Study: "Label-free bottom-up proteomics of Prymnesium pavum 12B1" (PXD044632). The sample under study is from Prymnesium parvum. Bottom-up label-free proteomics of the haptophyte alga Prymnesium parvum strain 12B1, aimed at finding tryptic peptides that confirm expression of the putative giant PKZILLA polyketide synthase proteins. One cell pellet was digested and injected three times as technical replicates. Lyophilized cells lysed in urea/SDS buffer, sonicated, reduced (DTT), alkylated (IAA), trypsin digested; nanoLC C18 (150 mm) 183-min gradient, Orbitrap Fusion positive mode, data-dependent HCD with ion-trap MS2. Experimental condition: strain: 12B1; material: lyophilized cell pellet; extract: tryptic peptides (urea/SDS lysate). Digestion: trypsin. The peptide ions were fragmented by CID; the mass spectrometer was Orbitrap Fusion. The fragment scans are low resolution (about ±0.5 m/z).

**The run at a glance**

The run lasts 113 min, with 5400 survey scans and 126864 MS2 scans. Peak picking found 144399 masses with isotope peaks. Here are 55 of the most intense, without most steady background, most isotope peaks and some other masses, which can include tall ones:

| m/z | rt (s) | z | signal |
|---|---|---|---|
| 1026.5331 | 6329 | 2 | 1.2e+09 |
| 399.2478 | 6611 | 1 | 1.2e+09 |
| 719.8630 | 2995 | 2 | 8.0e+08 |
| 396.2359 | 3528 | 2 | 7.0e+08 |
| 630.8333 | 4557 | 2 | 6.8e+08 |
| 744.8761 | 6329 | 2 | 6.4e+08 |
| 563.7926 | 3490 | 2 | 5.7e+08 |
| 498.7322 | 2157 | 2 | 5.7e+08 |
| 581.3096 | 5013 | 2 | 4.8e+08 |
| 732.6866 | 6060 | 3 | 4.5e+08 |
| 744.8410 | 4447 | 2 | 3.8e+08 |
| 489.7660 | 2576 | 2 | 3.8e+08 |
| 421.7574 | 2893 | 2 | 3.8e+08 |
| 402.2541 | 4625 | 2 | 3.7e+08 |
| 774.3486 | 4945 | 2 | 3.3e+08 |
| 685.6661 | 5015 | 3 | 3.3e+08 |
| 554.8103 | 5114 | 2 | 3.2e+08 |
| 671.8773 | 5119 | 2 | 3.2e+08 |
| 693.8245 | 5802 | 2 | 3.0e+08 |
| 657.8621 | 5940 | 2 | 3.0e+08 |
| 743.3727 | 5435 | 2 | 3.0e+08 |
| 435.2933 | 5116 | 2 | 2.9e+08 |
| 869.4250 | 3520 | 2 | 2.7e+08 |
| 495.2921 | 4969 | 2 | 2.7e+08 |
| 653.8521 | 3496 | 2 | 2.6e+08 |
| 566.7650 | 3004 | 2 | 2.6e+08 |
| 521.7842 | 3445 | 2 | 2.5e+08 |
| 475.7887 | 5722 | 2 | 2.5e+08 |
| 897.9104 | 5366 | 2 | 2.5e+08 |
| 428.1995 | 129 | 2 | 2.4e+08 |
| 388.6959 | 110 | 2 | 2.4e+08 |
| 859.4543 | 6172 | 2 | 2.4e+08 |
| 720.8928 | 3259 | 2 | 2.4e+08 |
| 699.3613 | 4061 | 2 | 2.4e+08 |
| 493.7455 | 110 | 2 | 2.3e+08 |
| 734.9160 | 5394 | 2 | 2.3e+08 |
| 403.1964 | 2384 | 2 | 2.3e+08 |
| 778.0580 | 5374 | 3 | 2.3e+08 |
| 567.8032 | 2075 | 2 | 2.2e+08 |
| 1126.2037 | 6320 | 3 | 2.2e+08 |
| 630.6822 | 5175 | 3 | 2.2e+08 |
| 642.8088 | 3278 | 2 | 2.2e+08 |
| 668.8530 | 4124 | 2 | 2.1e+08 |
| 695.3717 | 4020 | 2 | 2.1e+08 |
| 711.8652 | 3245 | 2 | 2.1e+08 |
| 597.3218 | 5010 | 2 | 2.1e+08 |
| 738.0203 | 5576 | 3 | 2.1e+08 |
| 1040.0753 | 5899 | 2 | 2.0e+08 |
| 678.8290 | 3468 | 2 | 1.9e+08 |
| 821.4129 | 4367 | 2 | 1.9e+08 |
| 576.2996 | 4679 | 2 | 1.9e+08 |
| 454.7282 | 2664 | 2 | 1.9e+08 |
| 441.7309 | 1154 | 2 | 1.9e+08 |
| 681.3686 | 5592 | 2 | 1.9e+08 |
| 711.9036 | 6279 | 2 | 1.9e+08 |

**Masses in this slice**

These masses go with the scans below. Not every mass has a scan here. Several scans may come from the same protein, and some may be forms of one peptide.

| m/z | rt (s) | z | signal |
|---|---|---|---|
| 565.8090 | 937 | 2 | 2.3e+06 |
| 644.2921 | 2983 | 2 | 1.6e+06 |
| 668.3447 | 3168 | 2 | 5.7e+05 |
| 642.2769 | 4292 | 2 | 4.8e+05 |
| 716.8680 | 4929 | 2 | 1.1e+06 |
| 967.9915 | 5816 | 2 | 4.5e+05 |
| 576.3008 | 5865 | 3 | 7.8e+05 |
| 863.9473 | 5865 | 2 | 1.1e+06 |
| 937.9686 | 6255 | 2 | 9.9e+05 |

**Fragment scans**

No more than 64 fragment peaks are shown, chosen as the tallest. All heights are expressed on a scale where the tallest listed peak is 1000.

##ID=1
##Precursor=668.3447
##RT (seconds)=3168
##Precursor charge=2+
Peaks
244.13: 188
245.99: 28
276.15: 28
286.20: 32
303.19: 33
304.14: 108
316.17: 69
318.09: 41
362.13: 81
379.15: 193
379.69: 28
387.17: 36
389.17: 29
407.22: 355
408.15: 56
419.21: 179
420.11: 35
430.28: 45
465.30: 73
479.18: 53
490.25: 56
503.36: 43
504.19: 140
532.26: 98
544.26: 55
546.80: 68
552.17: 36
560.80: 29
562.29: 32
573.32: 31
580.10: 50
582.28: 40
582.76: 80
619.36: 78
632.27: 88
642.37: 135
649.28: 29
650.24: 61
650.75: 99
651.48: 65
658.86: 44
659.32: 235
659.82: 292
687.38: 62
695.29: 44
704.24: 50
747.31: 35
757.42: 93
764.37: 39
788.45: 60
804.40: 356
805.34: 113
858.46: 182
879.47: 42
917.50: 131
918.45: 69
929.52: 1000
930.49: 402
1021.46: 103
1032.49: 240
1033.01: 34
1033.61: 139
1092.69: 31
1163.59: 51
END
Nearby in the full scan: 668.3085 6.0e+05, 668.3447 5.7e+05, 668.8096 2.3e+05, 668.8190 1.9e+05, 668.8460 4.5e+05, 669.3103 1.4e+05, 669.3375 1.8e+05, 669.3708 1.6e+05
Ion assignments: 303.19 y2, 503.36 y4, 632.27 y5, 929.52 y8, 465.30 y8 2+, 1092.69 y9, 546.80 y9 2+, 1163.59 y10, 582.28 y10 2+, 244.13 b3, 407.22 b4, 504.19 b5, 704.24 b7, 286.20 y2-NH3, 389.17 b4-H2O, 379.15 a4, 659.32 prec-H2O 2+, 408.15 b4 13C, 930.49 y8 13C
First choice: TAAYPTVETVQR (99%)
Source protein: phosphoribosylaminoimidazole carboxylase (AB1Y20_005182, A0AB34J549)

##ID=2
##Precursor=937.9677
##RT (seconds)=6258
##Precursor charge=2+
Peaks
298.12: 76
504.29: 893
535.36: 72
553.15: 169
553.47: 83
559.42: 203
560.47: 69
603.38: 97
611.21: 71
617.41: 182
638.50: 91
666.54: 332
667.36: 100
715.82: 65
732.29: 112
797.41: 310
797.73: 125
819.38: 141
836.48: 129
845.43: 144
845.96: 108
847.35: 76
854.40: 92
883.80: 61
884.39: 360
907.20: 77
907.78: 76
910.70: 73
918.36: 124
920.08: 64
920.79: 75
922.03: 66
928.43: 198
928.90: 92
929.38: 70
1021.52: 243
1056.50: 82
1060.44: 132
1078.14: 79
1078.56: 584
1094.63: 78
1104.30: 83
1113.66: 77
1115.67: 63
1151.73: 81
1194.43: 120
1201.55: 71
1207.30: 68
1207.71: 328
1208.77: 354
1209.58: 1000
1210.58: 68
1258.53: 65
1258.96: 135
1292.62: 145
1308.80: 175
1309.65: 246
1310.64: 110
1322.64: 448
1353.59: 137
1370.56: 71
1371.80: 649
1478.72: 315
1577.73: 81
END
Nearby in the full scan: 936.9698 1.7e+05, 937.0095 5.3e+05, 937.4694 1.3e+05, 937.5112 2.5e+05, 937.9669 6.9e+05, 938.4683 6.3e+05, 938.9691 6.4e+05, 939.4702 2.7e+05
Ion assignments: 504.29 y4, 617.41 y5, 732.29 y6, 819.38 y7, 1021.52 y9, 1078.56 y10, 1209.58 y11, 1322.64 y12, 1478.72 y14, 1577.73 y15, 845.96 y16 2+, 298.12 b3, 553.47 b6, 666.54 b7, 797.41 b8, 854.40 b9, 1056.50 b11, 1258.53 b13, 1371.80 b14, 1060.44 y10-H2O, 535.36 b6-H2O, 836.48 b9-H2O, 638.50 a7, 1115.67 a12, 928.90 prec-H2O 2+, 667.36 b7 13C, 1210.58 y11 13C
First choice: SPIVGVIMGSDSDLPTMR (99%)
Source protein: phosphoribosylaminoimidazole carboxylase (AB1Y20_005182, A0AB34J549)

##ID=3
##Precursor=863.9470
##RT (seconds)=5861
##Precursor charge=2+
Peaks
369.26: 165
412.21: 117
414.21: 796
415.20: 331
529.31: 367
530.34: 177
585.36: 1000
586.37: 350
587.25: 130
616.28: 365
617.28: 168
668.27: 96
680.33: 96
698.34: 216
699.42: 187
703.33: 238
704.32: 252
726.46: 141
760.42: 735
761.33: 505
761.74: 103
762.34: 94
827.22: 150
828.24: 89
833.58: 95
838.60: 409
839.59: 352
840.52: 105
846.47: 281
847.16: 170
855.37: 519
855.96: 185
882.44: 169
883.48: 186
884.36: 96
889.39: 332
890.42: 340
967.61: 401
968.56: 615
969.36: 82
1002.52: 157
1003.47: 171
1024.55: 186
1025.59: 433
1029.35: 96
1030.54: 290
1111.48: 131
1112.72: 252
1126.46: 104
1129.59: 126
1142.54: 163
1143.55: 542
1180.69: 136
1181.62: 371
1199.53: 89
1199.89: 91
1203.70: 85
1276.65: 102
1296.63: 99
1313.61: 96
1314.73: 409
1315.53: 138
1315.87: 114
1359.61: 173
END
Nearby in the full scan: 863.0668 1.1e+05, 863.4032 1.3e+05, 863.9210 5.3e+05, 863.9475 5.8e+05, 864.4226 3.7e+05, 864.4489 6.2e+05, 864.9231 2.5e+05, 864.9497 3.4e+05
Ion assignments: 414.21 y4, 529.31 y5, 616.28 y6, 703.33 y7, 760.42 y8, 889.39 y9, 1002.52 y10, 412.21 b4, 838.60 b8, 967.61 b9, 1024.55 b10, 1111.48 b11, 1313.61 b13, 1180.69 b12-H2O, 1181.62 b12-NH3, 1296.63 b13-NH3, 855.37 prec-H2O 2+, 617.28 y6 13C
First choice: VAQLLEALEGSSDPAAR (99%)
Source protein: phosphoribosylaminoimidazole carboxylase (AB1Y20_005182, A0AB34J549)

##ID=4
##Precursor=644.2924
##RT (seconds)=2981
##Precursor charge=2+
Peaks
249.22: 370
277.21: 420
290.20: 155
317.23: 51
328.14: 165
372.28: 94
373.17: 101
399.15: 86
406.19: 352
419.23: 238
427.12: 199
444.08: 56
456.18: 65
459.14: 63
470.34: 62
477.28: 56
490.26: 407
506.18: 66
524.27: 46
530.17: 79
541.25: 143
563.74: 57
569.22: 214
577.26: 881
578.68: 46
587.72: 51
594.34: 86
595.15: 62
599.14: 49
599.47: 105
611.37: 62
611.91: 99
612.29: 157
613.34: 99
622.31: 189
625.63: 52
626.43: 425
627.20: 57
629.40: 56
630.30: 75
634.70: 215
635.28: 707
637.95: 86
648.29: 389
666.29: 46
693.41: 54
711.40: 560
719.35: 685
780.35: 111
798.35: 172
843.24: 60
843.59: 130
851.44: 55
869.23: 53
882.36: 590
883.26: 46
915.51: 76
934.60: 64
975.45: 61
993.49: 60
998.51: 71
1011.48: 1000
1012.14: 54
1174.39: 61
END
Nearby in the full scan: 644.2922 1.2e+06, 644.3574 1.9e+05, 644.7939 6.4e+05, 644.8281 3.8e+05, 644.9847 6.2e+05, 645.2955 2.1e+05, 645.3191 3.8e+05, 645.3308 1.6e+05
Ion assignments: 290.20 y2, 419.23 y3, 490.26 y4, 577.26 y5, 648.29 y6, 719.35 y7, 882.36 y8, 1011.48 y9, 506.18 y9 2+, 587.72 y10 2+, 277.21 b2, 406.19 b3, 569.22 b4, 711.40 b6, 798.35 b7, 998.51 b9, 630.30 y6-H2O, 993.49 y9-H2O, 622.31 b5-H2O, 693.41 b6-H2O, 780.35 b7-H2O, 851.44 b8-H2O, 249.22 a2, 541.25 a4, 612.29 a5, 635.28 prec-H2O 2+, 883.26 y8 13C
First choice: LYEYAASAEDR (99%)
Source protein: phosphoribosylaminoimidazole carboxylase (AB1Y20_005182, A0AB34J549)

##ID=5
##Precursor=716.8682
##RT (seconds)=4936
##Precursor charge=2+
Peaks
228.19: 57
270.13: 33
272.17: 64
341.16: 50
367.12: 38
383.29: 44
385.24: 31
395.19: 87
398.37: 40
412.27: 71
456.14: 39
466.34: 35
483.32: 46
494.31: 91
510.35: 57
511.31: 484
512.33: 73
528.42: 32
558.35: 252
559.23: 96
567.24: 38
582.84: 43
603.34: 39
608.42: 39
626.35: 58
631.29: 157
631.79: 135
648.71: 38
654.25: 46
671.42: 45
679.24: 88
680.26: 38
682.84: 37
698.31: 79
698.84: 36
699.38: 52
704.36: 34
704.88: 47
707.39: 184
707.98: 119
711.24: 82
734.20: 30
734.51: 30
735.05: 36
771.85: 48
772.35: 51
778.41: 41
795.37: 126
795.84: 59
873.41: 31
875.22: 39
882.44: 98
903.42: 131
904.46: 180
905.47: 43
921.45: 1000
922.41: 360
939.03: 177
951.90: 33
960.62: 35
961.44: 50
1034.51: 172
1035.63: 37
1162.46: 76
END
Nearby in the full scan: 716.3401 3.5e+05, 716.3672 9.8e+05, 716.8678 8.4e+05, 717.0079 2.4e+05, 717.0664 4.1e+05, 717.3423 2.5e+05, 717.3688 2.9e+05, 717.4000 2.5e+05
Ion assignments: 567.24 y4, 654.25 y5, 711.24 y6, 921.45 y8, 1034.51 y9, 1162.46 y10, 631.29 y11 2+, 270.13 b3, 398.37 b4, 511.31 b5, 608.42 b6, 778.41 b8, 903.42 y8-H2O, 904.46 y8-NH3, 494.31 b5-NH3, 704.36 b7-NH3, 483.32 a5, 707.39 prec-H2O 2+, 512.33 b5 13C, 905.47 y8-NH3 13C, 922.41 y8 13C, 1035.63 y9 13C
First choice: AVVQLPLGSC[Carbamidomethyl]EMK selected as M+1 (99%)
Source protein: phosphoribosylaminoimidazole carboxylase (AB1Y20_005182, A0AB34J549)

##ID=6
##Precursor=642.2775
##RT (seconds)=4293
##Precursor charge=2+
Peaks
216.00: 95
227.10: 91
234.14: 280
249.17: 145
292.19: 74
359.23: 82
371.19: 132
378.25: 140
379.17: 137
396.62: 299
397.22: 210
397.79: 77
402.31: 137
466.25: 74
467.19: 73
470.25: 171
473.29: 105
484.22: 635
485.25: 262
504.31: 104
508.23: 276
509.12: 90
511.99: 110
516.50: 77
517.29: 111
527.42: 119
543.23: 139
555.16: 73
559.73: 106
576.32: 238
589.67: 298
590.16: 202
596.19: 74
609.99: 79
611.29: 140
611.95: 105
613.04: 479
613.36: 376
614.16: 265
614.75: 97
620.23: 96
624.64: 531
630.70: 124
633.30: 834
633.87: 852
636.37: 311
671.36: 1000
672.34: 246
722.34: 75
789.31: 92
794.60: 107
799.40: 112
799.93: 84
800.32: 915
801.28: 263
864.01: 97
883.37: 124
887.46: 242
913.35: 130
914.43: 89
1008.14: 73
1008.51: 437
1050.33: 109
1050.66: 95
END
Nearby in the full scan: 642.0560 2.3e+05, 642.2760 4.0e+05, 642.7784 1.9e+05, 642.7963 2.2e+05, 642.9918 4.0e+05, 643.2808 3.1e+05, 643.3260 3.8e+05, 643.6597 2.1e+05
Ion assignments: 234.14 y2, 397.22 y3, 484.22 y4, 613.36 y5, 799.40 y6, 913.35 y8, 371.19 b3, 671.36 b6, 800.32 b7, 887.46 b8, 1050.33 b9, 466.25 y4-H2O, 596.19 y5-NH3, 633.30 prec-H2O 2+, 672.34 b6 13C, 801.28 b7 13C, 914.43 y8 13C
First choice: LEQGGWESYQS (99%)
Source protein: phosphoribosylaminoimidazole carboxylase (AB1Y20_005182, A0AB34J549)

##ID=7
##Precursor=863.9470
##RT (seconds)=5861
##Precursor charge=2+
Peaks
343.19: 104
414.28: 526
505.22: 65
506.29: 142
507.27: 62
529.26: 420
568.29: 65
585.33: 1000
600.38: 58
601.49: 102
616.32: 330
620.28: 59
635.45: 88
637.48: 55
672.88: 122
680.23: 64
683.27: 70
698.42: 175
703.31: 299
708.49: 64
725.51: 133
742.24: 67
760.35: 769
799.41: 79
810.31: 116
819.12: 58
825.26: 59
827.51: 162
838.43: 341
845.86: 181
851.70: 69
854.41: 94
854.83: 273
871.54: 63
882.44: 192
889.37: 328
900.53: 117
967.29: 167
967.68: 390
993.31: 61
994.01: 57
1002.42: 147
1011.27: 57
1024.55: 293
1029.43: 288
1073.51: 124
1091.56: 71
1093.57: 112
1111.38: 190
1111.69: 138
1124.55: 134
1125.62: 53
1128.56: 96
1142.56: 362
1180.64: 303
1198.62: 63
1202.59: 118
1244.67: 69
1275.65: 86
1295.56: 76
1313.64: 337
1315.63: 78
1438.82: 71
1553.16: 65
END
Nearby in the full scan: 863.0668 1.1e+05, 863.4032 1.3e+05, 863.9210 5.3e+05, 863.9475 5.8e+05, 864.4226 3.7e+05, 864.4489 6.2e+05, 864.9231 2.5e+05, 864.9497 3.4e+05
The same precursor as scan 3 and at about the same time. The peaks in common include that scan's b13, y4, y5, y6, y7, y8, y9 and y10.
Ion assignments: 414.28 y4, 529.26 y5, 616.32 y6, 703.31 y7, 760.35 y8, 889.37 y9, 1002.42 y10, 1073.51 y11, 1202.59 y12, 1315.63 y13, 725.51 b7, 838.43 b8, 967.68 b9, 1024.55 b10, 1111.69 b11, 1198.62 b12, 1313.64 b13, 742.24 y8-H2O, 637.48 b6-NH3, 708.49 b7-NH3, 1093.57 b11-H2O, 1180.64 b12-H2O, 1295.56 b13-H2O, 854.83 prec-H2O 2+
First choice: VAQLLEALEGSSDPAAR (99%)
Source protein: phosphoribosylaminoimidazole carboxylase (AB1Y20_005182, A0AB34J549)

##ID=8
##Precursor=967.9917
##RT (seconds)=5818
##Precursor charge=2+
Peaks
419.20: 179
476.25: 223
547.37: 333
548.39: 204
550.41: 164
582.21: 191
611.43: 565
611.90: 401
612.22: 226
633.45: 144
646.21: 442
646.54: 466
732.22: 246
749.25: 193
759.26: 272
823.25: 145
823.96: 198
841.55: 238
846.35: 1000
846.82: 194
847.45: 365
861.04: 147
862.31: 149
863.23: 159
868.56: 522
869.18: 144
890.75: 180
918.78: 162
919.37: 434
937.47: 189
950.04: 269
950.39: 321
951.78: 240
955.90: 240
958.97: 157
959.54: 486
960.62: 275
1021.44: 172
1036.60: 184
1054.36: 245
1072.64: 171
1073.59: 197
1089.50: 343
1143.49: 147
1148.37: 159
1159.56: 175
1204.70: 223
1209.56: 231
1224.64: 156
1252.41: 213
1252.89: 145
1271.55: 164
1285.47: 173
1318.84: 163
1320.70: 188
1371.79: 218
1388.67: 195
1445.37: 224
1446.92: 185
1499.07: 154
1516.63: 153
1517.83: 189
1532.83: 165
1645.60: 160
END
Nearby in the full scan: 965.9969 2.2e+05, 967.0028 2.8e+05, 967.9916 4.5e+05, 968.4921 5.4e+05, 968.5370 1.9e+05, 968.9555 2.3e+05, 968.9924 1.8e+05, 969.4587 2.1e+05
Ion assignments: 419.20 y3, 646.54 y5, 846.35 y7, 1072.64 y9, 1532.83 y14, 863.23 b9, 1089.50 b11, 1516.63 b15, 1271.55 b13-H2O, 547.37 y4 or b6, 759.26 b8-NH3 or y6, 1159.56 y10 or b12-NH3, 1371.79 b14-NH3 or y12-NH3, 1388.67 y12 or b14, 1645.60 y15 or b16-H2O, 958.97 prec-H2O 2+
First choice: TSTLSGNDSLLSIVQM[Oxidation]PR (99%)
Source protein: phosphoribosylaminoimidazole carboxylase (AB1Y20_005182, A0AB34J549)

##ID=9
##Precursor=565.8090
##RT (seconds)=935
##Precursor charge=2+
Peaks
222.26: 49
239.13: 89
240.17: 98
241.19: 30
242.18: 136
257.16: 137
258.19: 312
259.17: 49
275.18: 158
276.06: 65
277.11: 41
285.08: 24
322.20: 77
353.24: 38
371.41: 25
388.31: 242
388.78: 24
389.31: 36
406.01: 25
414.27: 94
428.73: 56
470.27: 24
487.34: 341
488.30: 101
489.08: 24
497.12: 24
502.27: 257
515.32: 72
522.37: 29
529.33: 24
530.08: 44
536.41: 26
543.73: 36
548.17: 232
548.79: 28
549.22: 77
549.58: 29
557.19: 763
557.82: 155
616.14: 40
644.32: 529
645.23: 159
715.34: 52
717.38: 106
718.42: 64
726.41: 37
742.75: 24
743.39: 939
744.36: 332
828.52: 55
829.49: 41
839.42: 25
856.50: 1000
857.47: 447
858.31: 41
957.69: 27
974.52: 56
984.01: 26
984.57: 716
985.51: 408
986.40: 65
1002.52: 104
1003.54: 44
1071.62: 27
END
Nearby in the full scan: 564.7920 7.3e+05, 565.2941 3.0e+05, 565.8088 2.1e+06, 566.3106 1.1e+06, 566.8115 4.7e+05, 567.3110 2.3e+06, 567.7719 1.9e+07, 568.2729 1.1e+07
Ion assignments: 275.18 y2, 388.31 y3, 487.34 y4, 717.38 y6, 974.52 y8, 285.08 b2, 414.27 b3, 515.32 b4, 644.32 b5, 743.39 b6, 856.50 b7, 984.57 b8, 470.27 y4-NH3, 726.41 b6-NH3, 839.42 b7-NH3, 257.16 a2 or y2-H2O, 258.19 b4 2+ or y2-NH3, 557.19 prec-H2O 2+, 488.30 y4 13C, 645.23 b5 13C, 718.42 y6 13C, 744.36 b6 13C, 857.47 b7 13C, 985.51 b8 13C
First choice: RQETEVLQK (99%)
Source protein: phosphoribosylaminoimidazole carboxylase (AB1Y20_005182, A0AB34J549)

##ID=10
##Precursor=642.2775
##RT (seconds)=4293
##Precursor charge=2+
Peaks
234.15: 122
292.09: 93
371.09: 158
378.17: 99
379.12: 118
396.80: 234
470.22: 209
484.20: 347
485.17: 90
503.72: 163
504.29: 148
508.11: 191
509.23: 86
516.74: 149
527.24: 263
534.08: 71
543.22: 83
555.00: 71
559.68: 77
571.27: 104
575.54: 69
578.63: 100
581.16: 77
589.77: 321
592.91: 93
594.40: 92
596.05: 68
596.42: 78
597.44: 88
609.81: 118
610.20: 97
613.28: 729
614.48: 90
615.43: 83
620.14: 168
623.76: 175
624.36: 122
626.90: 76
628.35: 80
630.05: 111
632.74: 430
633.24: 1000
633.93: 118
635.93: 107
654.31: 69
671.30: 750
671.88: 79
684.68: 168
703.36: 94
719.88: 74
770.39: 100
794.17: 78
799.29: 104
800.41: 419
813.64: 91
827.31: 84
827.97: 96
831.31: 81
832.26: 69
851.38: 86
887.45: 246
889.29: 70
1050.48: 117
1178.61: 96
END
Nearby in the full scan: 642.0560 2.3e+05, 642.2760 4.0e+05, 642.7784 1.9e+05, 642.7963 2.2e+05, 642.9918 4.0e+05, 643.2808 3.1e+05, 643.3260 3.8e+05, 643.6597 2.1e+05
The same precursor as scan 6 and at about the same time. The peaks in common include that scan's b6, b7, b8, b9, y2, y4, y5 and y6.
Ion assignments: 234.15 y2, 484.20 y4, 613.28 y5, 799.29 y6, 371.09 b3, 671.30 b6, 800.41 b7, 887.45 b8, 1050.48 b9, 1178.61 b10, 654.31 b6-NH3, 633.24 prec-H2O 2+
First choice: LEQGGWESYQS (99%)
Source protein: phosphoribosylaminoimidazole carboxylase (AB1Y20_005182, A0AB34J549)

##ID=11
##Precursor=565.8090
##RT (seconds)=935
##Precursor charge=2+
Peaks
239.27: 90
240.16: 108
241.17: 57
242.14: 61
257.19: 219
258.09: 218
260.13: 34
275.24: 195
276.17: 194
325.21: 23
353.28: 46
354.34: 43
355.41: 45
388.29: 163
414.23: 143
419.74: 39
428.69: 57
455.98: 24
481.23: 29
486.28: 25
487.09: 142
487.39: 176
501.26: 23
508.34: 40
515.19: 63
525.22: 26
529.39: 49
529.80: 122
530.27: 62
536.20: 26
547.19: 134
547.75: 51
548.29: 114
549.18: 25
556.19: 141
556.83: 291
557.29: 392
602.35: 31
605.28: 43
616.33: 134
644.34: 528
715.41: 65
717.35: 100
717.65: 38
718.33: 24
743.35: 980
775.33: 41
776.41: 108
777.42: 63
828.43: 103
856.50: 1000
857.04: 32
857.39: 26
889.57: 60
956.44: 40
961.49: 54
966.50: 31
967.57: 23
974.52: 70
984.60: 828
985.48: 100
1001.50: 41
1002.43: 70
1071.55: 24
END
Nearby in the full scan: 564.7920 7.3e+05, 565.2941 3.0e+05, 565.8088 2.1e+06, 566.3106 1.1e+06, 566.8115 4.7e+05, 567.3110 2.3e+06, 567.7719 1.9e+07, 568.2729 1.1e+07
The same precursor as scan 9 and at about the same time. The peaks in common include that scan's b6, b7, b8, y2, y3, y4, y6 and y8.
Ion assignments: 275.24 y2, 388.29 y3, 487.39 y4, 616.33 y5, 717.35 y6, 974.52 y8, 414.23 b3, 515.19 b4, 644.34 b5, 743.35 b6, 856.50 b7, 984.60 b8, 828.43 y7-H2O, 966.50 b8-H2O, 715.41 a6, 257.19 a2 or y2-H2O, 557.29 prec-H2O 2+, 985.48 b8 13C
First choice: RQETEVLQK (99%)
Source protein: phosphoribosylaminoimidazole carboxylase (AB1Y20_005182, A0AB34J549)

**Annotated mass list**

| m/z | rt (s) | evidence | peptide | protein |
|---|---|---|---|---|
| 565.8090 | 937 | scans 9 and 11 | RQETEVLQK | phosphoribosylaminoimidazole carboxylase (A0AB34J549) |
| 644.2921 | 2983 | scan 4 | LYEYAASAEDR | phosphoribosylaminoimidazole carboxylase (A0AB34J549) |
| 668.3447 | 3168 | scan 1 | TAAYPTVETVQR | phosphoribosylaminoimidazole carboxylase (A0AB34J549) |
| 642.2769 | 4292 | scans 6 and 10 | LEQGGWESYQS | phosphoribosylaminoimidazole carboxylase (A0AB34J549) |
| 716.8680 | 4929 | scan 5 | AVVQLPLGSC[Carbamidomethyl]EMK selected as M+1 | phosphoribosylaminoimidazole carboxylase (A0AB34J549) |
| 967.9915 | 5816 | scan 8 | TSTLSGNDSLLSIVQM[Oxidation]PR | phosphoribosylaminoimidazole carboxylase (A0AB34J549) |
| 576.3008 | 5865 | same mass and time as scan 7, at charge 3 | VAQLLEALEGSSDPAAR | phosphoribosylaminoimidazole carboxylase (A0AB34J549) |
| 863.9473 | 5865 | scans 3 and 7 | VAQLLEALEGSSDPAAR | phosphoribosylaminoimidazole carboxylase (A0AB34J549) |
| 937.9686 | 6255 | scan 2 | SPIVGVIMGSDSDLPTMR | phosphoribosylaminoimidazole carboxylase (A0AB34J549) |

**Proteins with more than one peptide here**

- Scans 1, 2, 3, 4, 5, 6, 7, 8, 9, 10 and 11: 8 peptides of phosphoribosylaminoimidazole carboxylase (AB1Y20_005182, A0AB34J549). These scans cover residues 219-230, 311-323, 385-419, 446-456, 490-507, 547-555 and 559-569 of its 569 residues.